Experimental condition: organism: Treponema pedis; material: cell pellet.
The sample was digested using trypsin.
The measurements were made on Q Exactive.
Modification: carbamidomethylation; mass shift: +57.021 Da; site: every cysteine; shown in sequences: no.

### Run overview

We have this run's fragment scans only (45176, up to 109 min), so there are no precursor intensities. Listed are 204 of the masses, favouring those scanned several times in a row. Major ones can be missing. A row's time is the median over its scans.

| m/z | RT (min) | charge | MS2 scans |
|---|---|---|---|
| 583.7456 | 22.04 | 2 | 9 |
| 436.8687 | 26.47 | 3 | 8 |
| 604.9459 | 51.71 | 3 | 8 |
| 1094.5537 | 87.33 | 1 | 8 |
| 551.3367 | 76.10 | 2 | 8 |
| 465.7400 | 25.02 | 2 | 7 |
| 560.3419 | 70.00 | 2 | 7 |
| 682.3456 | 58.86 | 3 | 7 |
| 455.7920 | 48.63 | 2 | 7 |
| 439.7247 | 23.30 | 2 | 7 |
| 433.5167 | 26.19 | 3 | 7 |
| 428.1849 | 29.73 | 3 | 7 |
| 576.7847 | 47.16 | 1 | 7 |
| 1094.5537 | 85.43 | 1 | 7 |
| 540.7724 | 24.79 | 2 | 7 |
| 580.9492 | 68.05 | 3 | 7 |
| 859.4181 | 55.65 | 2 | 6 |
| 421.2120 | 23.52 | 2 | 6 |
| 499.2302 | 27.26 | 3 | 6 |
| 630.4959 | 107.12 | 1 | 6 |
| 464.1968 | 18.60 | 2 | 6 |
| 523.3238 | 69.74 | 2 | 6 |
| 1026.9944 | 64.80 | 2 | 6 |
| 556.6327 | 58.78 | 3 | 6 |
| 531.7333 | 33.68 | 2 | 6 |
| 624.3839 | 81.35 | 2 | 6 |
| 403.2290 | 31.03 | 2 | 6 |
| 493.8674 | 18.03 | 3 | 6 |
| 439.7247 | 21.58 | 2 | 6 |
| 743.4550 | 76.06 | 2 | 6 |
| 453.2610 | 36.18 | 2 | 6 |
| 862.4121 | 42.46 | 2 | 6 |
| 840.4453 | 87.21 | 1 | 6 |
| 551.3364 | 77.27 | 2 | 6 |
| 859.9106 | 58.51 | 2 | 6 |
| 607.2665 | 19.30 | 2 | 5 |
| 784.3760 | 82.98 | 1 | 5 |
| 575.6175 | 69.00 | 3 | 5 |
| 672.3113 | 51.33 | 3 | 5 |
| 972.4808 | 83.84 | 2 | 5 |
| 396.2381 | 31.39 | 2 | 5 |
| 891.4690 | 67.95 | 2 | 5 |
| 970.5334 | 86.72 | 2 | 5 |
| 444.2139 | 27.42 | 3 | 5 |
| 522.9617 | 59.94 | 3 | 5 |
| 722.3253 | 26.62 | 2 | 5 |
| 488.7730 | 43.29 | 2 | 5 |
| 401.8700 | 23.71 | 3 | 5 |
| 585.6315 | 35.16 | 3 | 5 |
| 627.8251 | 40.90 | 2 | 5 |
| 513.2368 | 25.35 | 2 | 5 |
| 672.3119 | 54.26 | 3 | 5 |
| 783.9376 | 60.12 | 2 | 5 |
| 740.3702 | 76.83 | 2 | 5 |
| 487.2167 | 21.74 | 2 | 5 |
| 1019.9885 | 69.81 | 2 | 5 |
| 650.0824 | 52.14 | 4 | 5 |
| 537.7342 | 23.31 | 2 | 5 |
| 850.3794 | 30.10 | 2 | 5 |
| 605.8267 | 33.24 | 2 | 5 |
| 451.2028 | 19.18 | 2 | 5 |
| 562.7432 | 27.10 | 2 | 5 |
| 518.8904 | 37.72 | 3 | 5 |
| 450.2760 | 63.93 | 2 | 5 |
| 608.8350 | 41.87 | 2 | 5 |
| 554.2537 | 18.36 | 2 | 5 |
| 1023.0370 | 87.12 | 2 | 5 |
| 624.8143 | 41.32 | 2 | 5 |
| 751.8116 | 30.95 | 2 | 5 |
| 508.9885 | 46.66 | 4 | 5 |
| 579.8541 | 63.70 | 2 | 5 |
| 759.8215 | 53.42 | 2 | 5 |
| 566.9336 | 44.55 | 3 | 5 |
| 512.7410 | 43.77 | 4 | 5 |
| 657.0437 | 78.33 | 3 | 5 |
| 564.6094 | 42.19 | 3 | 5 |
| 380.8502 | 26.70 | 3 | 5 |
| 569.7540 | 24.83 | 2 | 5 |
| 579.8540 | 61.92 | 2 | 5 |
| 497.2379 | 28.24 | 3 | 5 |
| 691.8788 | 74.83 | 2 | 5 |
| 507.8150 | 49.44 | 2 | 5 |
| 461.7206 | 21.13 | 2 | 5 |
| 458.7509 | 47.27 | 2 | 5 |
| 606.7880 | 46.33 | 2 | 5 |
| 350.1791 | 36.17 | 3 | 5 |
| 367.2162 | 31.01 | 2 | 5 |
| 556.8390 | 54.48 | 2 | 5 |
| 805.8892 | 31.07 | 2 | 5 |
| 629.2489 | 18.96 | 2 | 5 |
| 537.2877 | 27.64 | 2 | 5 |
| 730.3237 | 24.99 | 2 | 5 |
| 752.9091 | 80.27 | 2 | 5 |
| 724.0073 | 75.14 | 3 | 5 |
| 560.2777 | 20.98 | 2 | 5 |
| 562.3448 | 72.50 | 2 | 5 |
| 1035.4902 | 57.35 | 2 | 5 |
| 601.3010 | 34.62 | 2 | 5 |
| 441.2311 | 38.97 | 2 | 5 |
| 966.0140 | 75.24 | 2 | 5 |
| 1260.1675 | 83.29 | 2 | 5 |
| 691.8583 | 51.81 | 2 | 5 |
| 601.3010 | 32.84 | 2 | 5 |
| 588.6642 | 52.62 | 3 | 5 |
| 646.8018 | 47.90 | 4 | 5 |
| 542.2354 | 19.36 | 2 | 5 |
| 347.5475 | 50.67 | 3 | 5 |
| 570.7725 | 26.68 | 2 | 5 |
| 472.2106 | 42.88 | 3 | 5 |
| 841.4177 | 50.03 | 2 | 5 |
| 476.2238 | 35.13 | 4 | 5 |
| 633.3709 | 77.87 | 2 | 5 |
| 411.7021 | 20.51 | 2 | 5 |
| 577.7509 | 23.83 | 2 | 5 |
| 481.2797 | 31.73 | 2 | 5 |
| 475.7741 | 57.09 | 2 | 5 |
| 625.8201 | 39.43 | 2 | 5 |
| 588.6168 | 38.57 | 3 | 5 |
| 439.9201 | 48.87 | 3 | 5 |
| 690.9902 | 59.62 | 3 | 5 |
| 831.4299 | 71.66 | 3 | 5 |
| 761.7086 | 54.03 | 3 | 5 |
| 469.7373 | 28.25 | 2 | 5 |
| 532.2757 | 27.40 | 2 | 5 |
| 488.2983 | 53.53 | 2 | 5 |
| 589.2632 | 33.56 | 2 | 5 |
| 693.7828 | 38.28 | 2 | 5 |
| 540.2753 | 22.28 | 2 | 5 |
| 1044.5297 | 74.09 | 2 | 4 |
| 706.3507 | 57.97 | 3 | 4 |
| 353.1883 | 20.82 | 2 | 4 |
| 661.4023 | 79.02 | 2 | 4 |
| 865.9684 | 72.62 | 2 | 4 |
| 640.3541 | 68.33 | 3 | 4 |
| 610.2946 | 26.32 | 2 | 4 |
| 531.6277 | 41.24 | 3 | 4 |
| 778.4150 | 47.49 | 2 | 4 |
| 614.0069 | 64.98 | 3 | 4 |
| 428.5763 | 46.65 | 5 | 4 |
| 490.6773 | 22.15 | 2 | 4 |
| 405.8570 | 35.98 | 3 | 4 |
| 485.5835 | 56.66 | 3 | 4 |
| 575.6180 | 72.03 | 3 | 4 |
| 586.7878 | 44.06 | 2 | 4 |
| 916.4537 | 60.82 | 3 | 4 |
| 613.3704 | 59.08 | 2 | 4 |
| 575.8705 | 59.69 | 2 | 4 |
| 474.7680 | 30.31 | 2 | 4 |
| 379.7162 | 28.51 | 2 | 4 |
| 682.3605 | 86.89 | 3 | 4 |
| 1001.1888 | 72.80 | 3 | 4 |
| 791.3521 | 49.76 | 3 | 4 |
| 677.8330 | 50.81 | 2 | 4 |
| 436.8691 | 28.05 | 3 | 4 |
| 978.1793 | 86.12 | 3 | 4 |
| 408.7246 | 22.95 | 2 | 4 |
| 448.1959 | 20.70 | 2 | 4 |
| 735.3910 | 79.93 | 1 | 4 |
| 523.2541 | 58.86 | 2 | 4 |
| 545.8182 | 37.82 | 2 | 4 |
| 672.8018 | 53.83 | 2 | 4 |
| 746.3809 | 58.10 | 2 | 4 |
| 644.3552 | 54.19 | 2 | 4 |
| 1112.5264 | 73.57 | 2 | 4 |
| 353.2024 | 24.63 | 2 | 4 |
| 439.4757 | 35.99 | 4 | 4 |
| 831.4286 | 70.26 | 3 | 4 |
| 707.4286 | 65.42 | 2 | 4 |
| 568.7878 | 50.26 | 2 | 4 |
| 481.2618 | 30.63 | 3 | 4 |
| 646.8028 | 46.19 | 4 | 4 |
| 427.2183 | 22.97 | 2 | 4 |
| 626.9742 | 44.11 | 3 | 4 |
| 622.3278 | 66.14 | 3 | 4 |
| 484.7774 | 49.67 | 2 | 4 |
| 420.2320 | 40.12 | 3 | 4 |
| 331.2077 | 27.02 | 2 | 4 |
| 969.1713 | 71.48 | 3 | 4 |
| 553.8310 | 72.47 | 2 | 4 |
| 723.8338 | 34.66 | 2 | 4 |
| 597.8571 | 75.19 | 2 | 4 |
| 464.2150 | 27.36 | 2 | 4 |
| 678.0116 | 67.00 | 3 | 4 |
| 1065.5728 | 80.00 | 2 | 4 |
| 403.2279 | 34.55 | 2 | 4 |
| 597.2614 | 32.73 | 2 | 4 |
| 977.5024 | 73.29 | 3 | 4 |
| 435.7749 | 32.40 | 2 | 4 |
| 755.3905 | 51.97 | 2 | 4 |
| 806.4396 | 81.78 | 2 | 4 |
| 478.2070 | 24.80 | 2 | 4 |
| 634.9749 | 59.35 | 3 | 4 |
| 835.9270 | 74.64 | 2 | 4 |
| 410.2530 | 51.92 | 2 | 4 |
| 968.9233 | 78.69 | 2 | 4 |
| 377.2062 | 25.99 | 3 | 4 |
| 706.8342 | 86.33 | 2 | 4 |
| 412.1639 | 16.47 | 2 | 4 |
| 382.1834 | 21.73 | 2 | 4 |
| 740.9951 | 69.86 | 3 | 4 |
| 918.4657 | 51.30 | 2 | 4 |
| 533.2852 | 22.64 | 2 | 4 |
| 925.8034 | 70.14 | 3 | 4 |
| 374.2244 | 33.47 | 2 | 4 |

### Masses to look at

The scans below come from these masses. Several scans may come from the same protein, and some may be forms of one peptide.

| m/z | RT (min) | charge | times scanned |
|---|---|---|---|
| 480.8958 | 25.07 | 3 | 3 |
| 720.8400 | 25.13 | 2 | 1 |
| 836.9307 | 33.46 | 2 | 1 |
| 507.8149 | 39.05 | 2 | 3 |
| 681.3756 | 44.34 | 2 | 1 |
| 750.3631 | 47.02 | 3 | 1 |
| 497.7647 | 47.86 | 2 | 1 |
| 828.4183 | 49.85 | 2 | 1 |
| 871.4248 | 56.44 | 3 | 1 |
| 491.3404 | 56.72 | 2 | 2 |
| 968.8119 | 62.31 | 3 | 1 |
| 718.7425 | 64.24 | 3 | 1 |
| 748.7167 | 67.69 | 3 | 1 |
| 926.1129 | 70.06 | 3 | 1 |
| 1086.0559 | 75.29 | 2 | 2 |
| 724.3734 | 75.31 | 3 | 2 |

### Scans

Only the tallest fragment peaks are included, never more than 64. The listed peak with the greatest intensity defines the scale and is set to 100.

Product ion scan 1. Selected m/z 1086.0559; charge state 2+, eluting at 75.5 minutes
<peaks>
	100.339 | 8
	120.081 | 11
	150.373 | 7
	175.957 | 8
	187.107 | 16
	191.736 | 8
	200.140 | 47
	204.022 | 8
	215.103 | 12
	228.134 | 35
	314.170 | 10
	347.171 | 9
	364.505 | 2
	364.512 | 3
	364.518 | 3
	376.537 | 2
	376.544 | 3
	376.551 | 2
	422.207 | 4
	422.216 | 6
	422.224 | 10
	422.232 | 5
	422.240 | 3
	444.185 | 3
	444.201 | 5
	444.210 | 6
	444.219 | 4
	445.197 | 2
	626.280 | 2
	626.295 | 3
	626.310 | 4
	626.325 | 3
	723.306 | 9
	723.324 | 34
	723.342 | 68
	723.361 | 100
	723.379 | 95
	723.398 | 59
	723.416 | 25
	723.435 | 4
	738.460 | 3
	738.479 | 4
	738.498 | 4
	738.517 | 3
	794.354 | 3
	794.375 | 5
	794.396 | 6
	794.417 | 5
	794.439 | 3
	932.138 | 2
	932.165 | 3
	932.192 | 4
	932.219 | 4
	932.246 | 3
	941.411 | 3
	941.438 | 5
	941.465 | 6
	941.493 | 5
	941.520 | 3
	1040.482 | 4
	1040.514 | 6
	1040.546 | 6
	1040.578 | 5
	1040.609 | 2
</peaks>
Shortlist:
  NLTDVEAFQLVFAPGFSTSK, probability 90%
Fragment ions:
723.361  y7
200.140  a2
228.134  b2
120.081  imm F
422.224  y4
347.171  internal AFQ
1040.546  y10
794.396  y8
444.210  b4
941.465  y9
626.310  y6

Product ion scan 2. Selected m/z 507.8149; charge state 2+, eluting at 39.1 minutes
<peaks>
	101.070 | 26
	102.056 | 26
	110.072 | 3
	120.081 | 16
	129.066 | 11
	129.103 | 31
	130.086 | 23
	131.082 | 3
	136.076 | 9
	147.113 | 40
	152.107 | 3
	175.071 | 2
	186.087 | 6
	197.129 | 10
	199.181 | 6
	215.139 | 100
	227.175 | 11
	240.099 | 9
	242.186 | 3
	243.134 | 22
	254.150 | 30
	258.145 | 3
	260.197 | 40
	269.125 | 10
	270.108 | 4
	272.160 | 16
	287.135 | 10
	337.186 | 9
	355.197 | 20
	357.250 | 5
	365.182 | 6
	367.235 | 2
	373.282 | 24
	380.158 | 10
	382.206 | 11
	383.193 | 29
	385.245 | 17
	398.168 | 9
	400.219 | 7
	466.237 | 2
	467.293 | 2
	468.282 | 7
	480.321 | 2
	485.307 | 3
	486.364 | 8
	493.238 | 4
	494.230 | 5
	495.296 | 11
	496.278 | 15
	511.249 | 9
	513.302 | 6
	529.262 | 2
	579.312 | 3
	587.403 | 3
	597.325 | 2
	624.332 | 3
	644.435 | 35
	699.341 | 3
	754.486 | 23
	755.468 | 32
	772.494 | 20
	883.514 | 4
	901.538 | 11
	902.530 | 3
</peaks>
Shortlist:
  LEQGTLLLK, probability 99%
Fragment ions:
215.139  a2
260.197  y2
147.113  y1
644.435  y6
755.468  y7-NH3
129.103  y1-H2O
254.150  internal GTL-H2O
101.070  imm Q
102.056  imm E
373.282  y3
130.086  y1-NH3
754.486  y7-H2O
243.134  b2
772.494  y7
385.245  internal GTLL
272.160  internal GTL
227.175  internal LL
901.538  y8
269.125  internal QGT-H2O
287.135  internal QGT
511.249  b5-H2O
486.364  y4
400.219  internal QGTL
199.181  internal LL-CO
186.087  internal QG
624.332  b6-H2O
242.186  y2-H2O
529.262  b5

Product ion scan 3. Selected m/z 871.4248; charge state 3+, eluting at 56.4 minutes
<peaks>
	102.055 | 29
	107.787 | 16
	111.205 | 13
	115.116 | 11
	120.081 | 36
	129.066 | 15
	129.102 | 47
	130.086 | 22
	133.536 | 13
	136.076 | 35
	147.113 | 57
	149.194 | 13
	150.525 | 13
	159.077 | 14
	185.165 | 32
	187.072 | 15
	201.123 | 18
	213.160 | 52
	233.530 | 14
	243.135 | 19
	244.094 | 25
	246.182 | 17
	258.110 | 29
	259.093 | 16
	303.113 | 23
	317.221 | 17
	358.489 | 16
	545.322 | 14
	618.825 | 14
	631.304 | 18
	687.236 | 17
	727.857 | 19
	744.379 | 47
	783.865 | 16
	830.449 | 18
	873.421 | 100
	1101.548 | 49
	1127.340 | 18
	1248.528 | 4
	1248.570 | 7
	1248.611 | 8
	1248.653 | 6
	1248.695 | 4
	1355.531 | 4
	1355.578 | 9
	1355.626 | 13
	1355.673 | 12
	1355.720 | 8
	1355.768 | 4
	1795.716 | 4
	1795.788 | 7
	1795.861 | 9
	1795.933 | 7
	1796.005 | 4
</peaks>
Shortlist:
  ASNEGNMIVIEVTDDGHGIDVEAVK, probability 90%
Fragment ions:
147.113  y1
129.102  y1-H2O
102.055  imm E
303.113  internal GNM
130.086  y1-NH3
727.857  y14++
830.449  y8
687.236  b7-NH3
317.221  y3
246.182  y2
783.865  y15-NH3++
545.322  y5
159.077  b2
1355.626  y13
1795.933  y17

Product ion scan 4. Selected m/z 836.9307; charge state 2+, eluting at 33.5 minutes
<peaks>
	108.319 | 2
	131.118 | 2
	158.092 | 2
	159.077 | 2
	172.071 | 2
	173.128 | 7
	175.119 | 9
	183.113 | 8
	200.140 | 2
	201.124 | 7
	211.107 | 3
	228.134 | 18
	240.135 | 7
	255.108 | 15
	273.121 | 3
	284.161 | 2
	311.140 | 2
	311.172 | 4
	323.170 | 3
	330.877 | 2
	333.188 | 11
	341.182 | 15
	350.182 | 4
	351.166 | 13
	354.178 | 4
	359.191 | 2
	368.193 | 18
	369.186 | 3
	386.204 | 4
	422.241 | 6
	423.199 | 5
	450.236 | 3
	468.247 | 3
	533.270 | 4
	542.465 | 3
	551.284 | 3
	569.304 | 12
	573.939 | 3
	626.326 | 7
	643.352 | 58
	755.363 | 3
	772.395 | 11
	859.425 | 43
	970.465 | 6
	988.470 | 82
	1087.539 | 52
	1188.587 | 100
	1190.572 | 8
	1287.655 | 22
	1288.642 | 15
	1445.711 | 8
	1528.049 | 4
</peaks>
Shortlist:
  LNGTVTVESEPNVGTR, probability 99%
Fragment ions:
1188.587  y11
988.470  y9
643.352  y6
1087.539  y10
859.425  y8
1287.655  y12
228.134  b2
368.193  b4-H2O
255.108  internal NGT-H2O
333.188  y3
772.395  y7
175.119  y1
183.113  internal TV-H2O
1445.711  y14
626.326  y6-NH3
201.124  internal TV
173.128  internal TV-CO
970.465  y9-H2O
386.204  b4
311.172  internal PNV
273.121  internal NGT
211.107  b2-NH3
468.247  b5-NH3
755.363  y7-NH3
172.071  internal NG
359.191  internal GTVT
200.140  a2
158.092  y1-NH3
159.077  internal GT

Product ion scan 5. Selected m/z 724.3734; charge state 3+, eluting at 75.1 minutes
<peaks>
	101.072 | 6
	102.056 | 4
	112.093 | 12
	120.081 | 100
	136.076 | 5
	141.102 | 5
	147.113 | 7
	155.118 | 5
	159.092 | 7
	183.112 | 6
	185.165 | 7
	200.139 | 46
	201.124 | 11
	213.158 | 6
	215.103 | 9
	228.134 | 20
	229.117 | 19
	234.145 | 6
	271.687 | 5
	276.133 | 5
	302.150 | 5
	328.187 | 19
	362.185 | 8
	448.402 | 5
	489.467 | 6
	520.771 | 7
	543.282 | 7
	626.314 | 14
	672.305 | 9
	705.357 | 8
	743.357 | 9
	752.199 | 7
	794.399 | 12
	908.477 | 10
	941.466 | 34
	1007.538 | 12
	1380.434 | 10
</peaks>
The same neutral mass as scan 1, at another charge and at about the same time. Recurring here: that scan's b2, y6, y8 and y9.
Shortlist:
  NLTDVEAFQLVFAPGFSTSK, probability 99%
Fragment ions:
120.081  imm F
200.139  a2
941.466  y9
228.134  b2
229.117  internal VE
626.314  y6
794.399  y8
201.124  internal VE-CO
215.103  internal DV
743.357  b7
705.357  y7-H2O
362.185  y7++
543.282  b5
159.092  y3-H2O++
520.771  y10++
147.113  y1
185.165  internal LV-CO
234.145  y2
213.158  internal LV
101.072  imm Q
302.150  internal PGF
276.133  internal FQ
102.056  imm E

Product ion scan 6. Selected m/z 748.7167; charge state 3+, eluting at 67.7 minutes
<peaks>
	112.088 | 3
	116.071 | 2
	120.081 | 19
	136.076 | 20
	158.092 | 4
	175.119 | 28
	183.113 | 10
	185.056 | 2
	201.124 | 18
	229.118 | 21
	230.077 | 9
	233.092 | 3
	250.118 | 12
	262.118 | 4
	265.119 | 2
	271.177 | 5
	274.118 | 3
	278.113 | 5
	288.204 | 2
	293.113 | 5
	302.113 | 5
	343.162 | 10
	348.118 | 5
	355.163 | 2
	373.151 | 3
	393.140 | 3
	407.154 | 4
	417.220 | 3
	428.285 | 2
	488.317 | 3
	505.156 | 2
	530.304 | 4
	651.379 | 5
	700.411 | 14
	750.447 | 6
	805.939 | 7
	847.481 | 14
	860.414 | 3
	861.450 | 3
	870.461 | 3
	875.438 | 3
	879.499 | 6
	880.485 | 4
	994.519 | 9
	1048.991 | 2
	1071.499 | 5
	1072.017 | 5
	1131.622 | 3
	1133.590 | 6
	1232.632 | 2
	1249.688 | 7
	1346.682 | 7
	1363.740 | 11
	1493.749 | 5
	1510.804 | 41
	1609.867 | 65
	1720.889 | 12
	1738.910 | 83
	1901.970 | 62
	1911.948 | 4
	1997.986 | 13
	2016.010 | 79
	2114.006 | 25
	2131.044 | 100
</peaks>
Shortlist:
  IDNYEVFNVRDEVYSLLR, probability 99%
Fragment ions:
2131.044  y17
1738.910  y14
2016.010  y16
1609.867  y13
1901.970  y15
1510.804  y12
175.119  y1
2114.006  y17-NH3
229.118  b2
136.076  imm Y
120.081  imm F
201.124  a2
1997.986  y16-H2O
1720.889  y14-H2O
250.118  internal NY-CO
1363.740  y11
343.162  b3
230.077  internal DN
994.519  y8
1249.688  y10
1133.590  y9-NH3
750.447  y6
879.499  y7
651.379  y5
293.113  internal YE
278.113  internal NY
271.177  y2-NH3
158.092  y1-NH3
262.118  internal FN
407.154  internal NYE
393.140  internal DNY
861.450  y14-NH3++
488.317  y4
112.088  imm R-NH3
288.204  y2
265.119  internal YE-CO
Further peaks fit a co-eluting peptide: VSIEGPQEFQGNIFGLINQR (3+, m/z 749.39): y3 417.220, y4 530.304, y6 700.411, y7 847.481, y10 1131.622

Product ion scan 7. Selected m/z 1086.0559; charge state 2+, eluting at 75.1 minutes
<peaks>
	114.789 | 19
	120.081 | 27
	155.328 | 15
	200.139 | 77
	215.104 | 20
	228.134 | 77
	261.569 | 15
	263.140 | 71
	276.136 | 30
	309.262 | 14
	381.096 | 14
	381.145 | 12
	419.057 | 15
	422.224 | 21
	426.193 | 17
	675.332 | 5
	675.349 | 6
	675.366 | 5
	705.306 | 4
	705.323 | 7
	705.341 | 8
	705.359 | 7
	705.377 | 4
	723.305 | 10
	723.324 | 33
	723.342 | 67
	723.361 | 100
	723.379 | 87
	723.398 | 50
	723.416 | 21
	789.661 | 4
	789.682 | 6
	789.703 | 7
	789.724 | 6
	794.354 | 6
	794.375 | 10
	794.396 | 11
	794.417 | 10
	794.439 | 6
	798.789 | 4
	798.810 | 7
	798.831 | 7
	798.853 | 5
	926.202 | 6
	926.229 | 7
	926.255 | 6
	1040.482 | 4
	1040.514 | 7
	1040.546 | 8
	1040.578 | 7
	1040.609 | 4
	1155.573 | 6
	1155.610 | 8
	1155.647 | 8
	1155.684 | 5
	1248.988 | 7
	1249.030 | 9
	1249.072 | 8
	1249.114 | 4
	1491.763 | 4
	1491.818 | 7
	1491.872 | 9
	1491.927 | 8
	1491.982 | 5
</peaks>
The same precursor as scan 1 and at about the same time. Shared peaks include scan 1's b2, y4, y7, y8 and y10.
Shortlist:
  NLTDVEAFQLVFAPGFSTSK, probability 90%
Fragment ions:
723.361  y7
228.134  b2
200.139  a2
120.081  imm F
422.224  y4
426.193  b4-H2O
794.396  y8
1040.546  y10
705.359  y7-H2O

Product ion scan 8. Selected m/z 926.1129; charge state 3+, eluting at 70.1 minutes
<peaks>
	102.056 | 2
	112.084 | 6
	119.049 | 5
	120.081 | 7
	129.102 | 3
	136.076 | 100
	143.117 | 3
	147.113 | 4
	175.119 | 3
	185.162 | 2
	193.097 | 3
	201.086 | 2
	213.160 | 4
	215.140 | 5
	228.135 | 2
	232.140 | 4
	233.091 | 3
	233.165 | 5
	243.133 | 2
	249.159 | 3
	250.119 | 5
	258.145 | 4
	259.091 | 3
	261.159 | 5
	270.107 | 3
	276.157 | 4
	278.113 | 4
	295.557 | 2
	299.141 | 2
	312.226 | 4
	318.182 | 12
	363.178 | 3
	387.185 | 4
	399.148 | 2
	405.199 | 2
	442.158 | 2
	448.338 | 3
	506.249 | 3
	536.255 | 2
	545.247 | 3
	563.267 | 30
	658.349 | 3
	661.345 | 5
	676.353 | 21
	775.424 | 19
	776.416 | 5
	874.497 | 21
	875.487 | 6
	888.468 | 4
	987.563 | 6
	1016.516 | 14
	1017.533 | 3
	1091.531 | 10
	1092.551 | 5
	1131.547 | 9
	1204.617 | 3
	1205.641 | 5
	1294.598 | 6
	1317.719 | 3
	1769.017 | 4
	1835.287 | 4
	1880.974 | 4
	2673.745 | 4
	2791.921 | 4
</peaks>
Shortlist:
  LFGINSAETDEDGYNYIVVIGTEEK, probability 90%
Fragment ions:
136.076  imm Y
563.267  y5
874.497  y8
676.353  y6
775.424  y7
318.182  b3
120.081  imm F
987.563  y9
233.165  a2
261.159  b2
250.119  internal YN-CO
276.157  y2
147.113  y1
258.145  y2-H2O
213.160  internal IV
387.185  y3-H2O
312.226  internal IVV
278.113  internal YN
129.102  y1-H2O
545.247  y5-H2O
259.091  internal EE
506.249  y4
658.349  y6-H2O
405.199  y3
201.086  internal AE
102.056  imm E
228.135  internal IN

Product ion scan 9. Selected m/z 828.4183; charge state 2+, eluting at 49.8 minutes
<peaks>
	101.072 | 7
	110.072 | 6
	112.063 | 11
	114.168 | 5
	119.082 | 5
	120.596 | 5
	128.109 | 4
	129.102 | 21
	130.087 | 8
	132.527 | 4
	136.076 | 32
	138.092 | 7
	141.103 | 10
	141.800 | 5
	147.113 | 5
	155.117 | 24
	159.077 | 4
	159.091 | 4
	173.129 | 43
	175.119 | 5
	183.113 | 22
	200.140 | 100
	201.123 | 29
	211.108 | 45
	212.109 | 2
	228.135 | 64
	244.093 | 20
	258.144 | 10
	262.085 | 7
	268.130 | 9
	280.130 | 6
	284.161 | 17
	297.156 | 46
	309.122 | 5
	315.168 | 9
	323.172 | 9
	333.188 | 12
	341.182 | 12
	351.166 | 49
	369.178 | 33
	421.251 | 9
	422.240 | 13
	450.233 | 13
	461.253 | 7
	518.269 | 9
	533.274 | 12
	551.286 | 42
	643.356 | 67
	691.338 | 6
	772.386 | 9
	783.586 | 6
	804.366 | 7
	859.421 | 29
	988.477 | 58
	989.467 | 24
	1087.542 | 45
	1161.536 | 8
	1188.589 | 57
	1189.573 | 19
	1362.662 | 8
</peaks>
Relative to scan 4, this peptide measures about 17.02 Da lighter. Recurring here: scan 4's y1, y3, y6, y8, y9, y10 and y11. Moved by the same mass: that scan's b2 to 211.108, b4 to 369.178.
Shortlist:
  LN[Ammonia-loss]GTVTVESEPNVGTR, probability 60%
  anything else, probability 40%
Fragment ions:
643.356  y6
988.477  y9
1188.589  y11
351.166  b4-H2O
211.108  b2
1087.542  y10
173.129  internal TV-CO
551.286  b6-H2O
369.178  b4
859.421  y8
201.123  internal TV
183.113  a2
450.233  b5-H2O
333.188  y3
341.182  a4
258.144  internal GTV
268.130  b3
1362.662  b14-H2O
175.119  y1
159.077  internal GT
212.109  b2 M+1

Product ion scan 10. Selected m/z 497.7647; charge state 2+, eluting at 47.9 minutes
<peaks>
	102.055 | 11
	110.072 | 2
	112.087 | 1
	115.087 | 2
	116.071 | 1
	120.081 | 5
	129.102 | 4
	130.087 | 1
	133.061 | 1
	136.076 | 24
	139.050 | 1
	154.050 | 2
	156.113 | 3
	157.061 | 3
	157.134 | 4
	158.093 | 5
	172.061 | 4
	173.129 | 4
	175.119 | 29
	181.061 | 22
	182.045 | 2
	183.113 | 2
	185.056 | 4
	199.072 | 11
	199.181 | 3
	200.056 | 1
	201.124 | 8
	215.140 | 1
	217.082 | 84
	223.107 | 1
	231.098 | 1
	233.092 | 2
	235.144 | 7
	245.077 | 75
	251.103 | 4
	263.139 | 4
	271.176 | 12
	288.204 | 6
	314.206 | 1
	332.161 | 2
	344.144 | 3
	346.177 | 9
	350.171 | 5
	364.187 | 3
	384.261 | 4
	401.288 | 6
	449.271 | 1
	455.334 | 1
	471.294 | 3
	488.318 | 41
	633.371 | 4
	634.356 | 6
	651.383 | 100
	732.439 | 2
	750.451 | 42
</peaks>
Relative to scan 6, the neutral mass is about 1249.61 Da lighter. The peaks in common include that scan's y1, y2, y4, y5 and y6.
Shortlist:
  DEVYSLLR, probability 99%
Fragment ions:
651.383  y5
217.082  a2
245.077  b2
750.451  y6
488.318  y4
175.119  y1
136.076  imm Y
271.176  y2-NH3
102.055  imm E
346.177  internal YSL-H2O
201.124  internal SL
235.144  internal VY-CO
401.288  y3
288.204  y2
634.356  y5-NH3
158.093  y1-NH3
350.171  internal VYS
173.129  internal SL-CO
263.139  internal VY
384.261  y3-NH3
251.103  internal YS
633.371  y5-H2O
471.294  y4-NH3
364.187  internal YSL
344.144  b3
233.092  internal YS-H2O
332.161  internal VYS-H2O
732.439  y6-H2O
183.113  internal SL-H2O
314.206  internal SLL
223.107  internal YS-CO
112.087  imm R-NH3

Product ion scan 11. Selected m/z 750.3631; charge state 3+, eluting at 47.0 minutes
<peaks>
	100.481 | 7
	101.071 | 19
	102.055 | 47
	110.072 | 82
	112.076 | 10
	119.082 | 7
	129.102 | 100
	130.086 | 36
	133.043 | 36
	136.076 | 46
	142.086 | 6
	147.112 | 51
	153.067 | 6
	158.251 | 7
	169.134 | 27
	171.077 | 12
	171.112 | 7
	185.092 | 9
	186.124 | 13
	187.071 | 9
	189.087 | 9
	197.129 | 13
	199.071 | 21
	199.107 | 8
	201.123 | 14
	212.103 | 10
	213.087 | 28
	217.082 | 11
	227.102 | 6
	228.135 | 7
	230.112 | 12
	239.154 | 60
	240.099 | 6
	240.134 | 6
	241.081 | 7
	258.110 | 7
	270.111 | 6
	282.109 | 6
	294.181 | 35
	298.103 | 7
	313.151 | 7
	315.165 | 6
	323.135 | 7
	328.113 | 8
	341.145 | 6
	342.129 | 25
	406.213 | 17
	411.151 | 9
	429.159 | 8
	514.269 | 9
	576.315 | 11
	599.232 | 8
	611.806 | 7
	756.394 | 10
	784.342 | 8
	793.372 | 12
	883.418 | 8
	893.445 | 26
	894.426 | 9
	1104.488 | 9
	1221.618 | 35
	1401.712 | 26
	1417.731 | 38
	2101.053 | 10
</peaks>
Shortlist:
  ESETQEGAPVSLQHYGIEFK, probability 90%
Fragment ions:
129.102  y1-H2O
110.072  imm H
147.112  y1
102.055  a1
136.076  imm Y
1417.731  y12
130.086  y1-NH3
294.181  y2
1221.618  y10
169.134  internal PV-CO
893.445  y7
199.071  b2-H2O
101.071  imm Q
201.123  internal SL
197.129  internal PV
230.112  internal TQ
217.082  b2
212.103  internal TQ-H2O
756.394  y6
189.087  a2
187.071  internal EG
328.113  b3-H2O
429.159  b4-H2O
258.110  internal QE
171.112  internal GI
240.099  internal QE-H2O

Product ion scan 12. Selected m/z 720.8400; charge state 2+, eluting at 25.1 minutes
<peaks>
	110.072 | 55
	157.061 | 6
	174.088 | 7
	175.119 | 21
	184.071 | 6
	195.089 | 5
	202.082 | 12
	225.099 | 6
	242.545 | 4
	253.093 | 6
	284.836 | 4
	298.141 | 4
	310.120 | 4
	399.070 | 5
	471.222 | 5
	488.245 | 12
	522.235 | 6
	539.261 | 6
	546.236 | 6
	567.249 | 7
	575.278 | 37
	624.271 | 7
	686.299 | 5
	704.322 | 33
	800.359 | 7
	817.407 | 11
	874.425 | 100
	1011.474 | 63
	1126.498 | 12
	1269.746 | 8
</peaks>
Shortlist:
  NSLDHGIESPSER, probability 99%
Fragment ions:
874.425  y8
1011.474  y9
110.072  imm H
575.278  y5
704.322  y6
175.119  y1
202.082  b2
1126.498  y10
488.245  y4
817.407  y7
567.249  b5
174.088  a2
624.271  b6
253.093  internal DH
184.071  b2-H2O
225.099  internal DH-CO
686.299  y6-H2O
195.089  internal HG
471.222  y4-NH3
298.141  b3-NH3

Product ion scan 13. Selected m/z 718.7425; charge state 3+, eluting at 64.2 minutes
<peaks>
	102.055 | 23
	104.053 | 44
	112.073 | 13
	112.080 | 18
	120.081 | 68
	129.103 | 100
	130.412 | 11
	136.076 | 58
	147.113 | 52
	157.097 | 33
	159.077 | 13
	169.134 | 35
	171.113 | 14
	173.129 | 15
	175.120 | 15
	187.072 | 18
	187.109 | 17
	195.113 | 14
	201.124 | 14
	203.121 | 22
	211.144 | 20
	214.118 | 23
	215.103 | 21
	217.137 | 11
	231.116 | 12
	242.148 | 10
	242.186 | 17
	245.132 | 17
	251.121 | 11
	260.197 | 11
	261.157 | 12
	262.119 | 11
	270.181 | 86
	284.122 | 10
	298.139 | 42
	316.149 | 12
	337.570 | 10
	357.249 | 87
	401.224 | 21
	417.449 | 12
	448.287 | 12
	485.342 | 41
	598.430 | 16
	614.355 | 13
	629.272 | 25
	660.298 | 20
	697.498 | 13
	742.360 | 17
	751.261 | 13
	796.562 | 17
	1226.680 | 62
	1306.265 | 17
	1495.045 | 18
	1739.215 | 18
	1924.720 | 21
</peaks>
Shortlist:
  VGLMVDSLIGEEDVVIKPLK, probability 98%
Fragment ions:
129.103  a2
357.249  y3
270.181  b3
1226.680  y11
147.113  y1
104.053  imm M
298.139  internal DSL-H2O
485.342  y4
157.097  b2
102.055  imm E
203.121  internal MV-CO
401.224  b4
215.103  internal VD
211.144  internal PL
187.072  internal GE
187.109  internal VD-CO
242.186  a3
796.562  y7
245.132  internal LM
598.430  y5
173.129  internal SL-CO
171.113  internal GL
201.124  internal SL
697.498  y6
159.077  internal GE-CO
231.116  internal MV
316.149  internal DSL
260.197  y2
217.137  internal LM-CO

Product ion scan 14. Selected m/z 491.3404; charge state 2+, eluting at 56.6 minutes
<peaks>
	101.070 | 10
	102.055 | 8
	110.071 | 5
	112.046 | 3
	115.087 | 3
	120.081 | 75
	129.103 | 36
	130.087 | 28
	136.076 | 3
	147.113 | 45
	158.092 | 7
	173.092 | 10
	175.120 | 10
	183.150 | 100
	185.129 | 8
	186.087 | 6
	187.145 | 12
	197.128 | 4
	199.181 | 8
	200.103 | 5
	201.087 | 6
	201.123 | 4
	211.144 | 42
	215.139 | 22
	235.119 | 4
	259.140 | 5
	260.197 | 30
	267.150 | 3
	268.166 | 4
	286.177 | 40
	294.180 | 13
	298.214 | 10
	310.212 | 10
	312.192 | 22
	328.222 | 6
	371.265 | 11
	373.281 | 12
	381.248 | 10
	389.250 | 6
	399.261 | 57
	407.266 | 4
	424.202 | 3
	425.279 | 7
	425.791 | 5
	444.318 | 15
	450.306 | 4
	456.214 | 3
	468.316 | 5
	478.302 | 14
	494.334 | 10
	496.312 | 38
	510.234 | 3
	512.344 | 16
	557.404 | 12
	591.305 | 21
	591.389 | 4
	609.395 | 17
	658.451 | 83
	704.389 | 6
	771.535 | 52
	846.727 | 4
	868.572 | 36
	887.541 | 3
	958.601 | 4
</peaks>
Shortlist:
  LPLTLAIIK, probability 99%
Fragment ions:
183.150  a2
658.451  y6
399.261  internal LTLA
771.535  y7
147.113  y1
211.144  b2
286.177  internal TLA
496.312  internal PLTLA
129.103  y1-H2O
260.197  y2
130.087  y1-NH3
215.139  internal LT
312.192  internal PLT
609.395  b6
444.318  y4
294.180  internal PLT-H2O
557.404  y5
373.281  y3
187.145  internal LT-CO
310.212  internal LTL-H2O
298.214  internal LAI
185.129  internal LA
425.279  b4
328.222  internal LTL
425.791  y8-H2O++
591.389  b6-H2O
268.166  internal TLA-H2O
407.266  b4-H2O
197.128  internal LT-H2O

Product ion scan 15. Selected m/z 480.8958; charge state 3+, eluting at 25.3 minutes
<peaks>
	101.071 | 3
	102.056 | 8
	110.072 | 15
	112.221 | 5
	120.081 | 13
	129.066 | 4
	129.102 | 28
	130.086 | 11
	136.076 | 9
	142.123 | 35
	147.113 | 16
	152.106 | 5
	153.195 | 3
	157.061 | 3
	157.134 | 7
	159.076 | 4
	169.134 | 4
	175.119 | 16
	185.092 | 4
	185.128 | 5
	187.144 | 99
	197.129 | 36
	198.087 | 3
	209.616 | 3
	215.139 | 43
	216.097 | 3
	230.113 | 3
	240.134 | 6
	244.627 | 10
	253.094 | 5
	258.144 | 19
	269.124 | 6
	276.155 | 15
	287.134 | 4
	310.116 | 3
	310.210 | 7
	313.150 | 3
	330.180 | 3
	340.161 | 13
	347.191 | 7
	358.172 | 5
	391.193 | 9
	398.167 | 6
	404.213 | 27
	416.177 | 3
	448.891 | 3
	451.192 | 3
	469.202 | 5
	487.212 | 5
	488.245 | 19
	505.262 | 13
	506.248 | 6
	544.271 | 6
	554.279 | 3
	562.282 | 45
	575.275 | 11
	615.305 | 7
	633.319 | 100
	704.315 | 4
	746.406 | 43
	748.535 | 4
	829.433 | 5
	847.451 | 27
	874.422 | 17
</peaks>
The same neutral mass as scan 12, in a different charge state and at about the same time. Recurring here: scan 12's y1, y4, y5, y6 and y8.
Shortlist:
  NSLDHGIESPSER, probability 90%
Fragment ions:
488.245  y4
874.422  y8
175.119  y1
110.072  imm H
575.275  y5
244.627  y4++
391.193  y3
102.056  imm E
506.248  y9++
287.134  y2-NH3
704.315  y6
Further peaks fit a co-eluting peptide: ITIAGTGAEK (2+, m/z 480.77): y1 147.113, b2 215.139, y2 276.155, y3 347.191, y4 404.213, y5 505.262, y6 562.282, y7 633.319, y8 746.406, y9 847.451

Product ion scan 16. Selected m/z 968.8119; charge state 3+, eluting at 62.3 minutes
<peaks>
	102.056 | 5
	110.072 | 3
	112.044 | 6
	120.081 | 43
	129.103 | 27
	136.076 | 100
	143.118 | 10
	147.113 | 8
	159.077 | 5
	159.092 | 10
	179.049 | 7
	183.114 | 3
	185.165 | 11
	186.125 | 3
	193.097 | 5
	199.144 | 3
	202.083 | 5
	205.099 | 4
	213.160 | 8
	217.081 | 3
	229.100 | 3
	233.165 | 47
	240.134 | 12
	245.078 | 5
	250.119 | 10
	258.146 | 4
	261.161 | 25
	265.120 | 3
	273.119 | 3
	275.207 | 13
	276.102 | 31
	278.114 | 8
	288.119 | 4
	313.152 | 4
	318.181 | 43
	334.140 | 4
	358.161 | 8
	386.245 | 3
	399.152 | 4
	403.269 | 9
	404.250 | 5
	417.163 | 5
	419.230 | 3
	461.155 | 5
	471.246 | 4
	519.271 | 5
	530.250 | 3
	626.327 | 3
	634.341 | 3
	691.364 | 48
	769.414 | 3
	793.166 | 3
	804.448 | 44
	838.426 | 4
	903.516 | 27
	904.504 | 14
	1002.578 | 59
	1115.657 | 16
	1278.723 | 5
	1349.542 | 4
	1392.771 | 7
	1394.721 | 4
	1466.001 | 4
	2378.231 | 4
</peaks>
Relative to scan 8, this peptide measures about 128.10 Da heavier. Recurring here: scan 8's b2, b3 and y1. Shifted by that mass: scan 8's y2 to 404.250 (y3 here), y4 to 634.341 (y5 here), y5 to 691.364 (y6 here), y6 to 804.448 (y7 here), y7 to 903.516 (y8 here).
Shortlist:
  LFGINSAETDEDGYNYIVVIGTEEKK, probability 99%
Fragment ions:
136.076  imm Y
1002.578  y9
691.364  y6
233.165  a2
804.448  y7
318.181  b3
120.081  imm F
129.103  y1-H2O
903.516  y8
261.161  b2
1115.657  y10
275.207  y2
185.165  internal IV-CO
250.119  internal YN-CO
147.113  y1
213.160  internal IV
278.114  internal YN
1392.771  y12
417.163  internal AETD
1278.723  y11
404.250  y3
245.078  internal DE
202.083  internal NS
159.077  internal SA
102.056  imm E
461.155  internal TDED
258.146  y4-H2O++
205.099  internal FG
288.119  internal SAE
273.119  internal NSA
386.245  y3-H2O
217.081  internal TD
634.341  y5
199.144  internal VV
769.414  y13-H2O++

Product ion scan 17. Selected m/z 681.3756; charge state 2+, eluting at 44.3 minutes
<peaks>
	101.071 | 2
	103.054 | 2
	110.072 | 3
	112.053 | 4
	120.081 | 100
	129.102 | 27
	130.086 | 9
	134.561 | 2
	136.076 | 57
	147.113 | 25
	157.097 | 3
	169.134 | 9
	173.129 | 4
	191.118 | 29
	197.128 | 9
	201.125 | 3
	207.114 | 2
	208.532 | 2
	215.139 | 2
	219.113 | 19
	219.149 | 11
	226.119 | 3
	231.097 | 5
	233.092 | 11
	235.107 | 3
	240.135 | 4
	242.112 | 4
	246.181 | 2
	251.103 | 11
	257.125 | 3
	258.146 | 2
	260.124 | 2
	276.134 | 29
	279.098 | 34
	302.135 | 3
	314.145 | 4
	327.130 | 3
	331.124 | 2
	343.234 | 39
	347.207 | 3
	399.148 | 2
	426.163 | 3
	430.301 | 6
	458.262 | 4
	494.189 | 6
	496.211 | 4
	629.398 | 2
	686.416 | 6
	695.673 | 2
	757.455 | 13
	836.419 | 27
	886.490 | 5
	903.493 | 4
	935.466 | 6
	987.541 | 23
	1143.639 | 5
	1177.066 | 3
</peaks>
Shortlist:
  AFGVTEAGAQGIIK, probability 99%
Fragment ions:
120.081  imm F
276.134  b3
191.118  a2
129.102  y1-H2O
147.113  y1
987.541  y10
219.113  b2
757.455  y8
130.086  y1-NH3
430.301  y4
686.416  y7
886.490  y9
231.097  internal TE
1143.639  y12
240.135  internal GVT-H2O
173.129  internal VT-CO
314.145  internal GAQG
302.135  internal TEA
201.125  internal VT
157.097  internal GV
257.125  internal GAQ
258.146  internal GVT
629.398  y6
101.071  imm Q

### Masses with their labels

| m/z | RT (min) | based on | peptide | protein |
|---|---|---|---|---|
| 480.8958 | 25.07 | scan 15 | NSLDHGIESPSER | cheA |
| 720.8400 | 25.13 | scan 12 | NSLDHGIESPSER | cheA |
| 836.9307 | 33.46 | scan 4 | LNGTVTVESEPNVGTR | cheA |
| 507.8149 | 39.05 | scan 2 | LEQGTLLLK | cheA |
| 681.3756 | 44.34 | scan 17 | AFGVTEAGAQGIIK | ABC transporter ATP-binding protein/permease (S5ZLC2) |
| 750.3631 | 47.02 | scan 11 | ESETQEGAPVSLQHYGIEFK | ABC transporter ATP-binding protein/permease (S5ZLC2) |
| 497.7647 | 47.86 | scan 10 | DEVYSLLR | cheA |
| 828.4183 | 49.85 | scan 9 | LN[Ammonia-loss]GTVTVESEPNVGTR (uncertain) | cheA, if the peptide is right |
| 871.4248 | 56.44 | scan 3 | ASNEGNMIVIEVTDDGHGIDVEAVK | cheA |
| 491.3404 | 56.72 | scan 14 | LPLTLAIIK | cheA |
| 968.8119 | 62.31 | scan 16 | LFGINSAETDEDGYNYIVVIGTEEKK | cheA |
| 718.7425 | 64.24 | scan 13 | VGLMVDSLIGEEDVVIKPLK | cheA |
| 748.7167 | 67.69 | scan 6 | IDNYEVFNVRDEVYSLLR | cheA |
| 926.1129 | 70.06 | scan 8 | LFGINSAETDEDGYNYIVVIGTEEK | cheA |
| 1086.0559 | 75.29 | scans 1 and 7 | NLTDVEAFQLVFAPGFSTSK | cheA |
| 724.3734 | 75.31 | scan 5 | NLTDVEAFQLVFAPGFSTSK | cheA |

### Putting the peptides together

- Scans 1, 2, 3, 4, 5, 6, 7, 8, 10, 12, 13, 14, 15 and 16: 11 peptides of Chemotaxis protein CheA (cheA, S5ZLZ8, Treponema pedis). These scans cover residues 525-537, 543-576, 590-609, 631-646, 651-659, 691-708 and 712-757 of its 806 residues. Scan 9 may belong here too.
- Scans 11 and 17: 2 peptides of ABC transporter ATP-binding protein/permease (TPE_0881, S5ZLC2, Treponema pedis). These scans cover residues 8-21 and 314-333 of its 573 residues.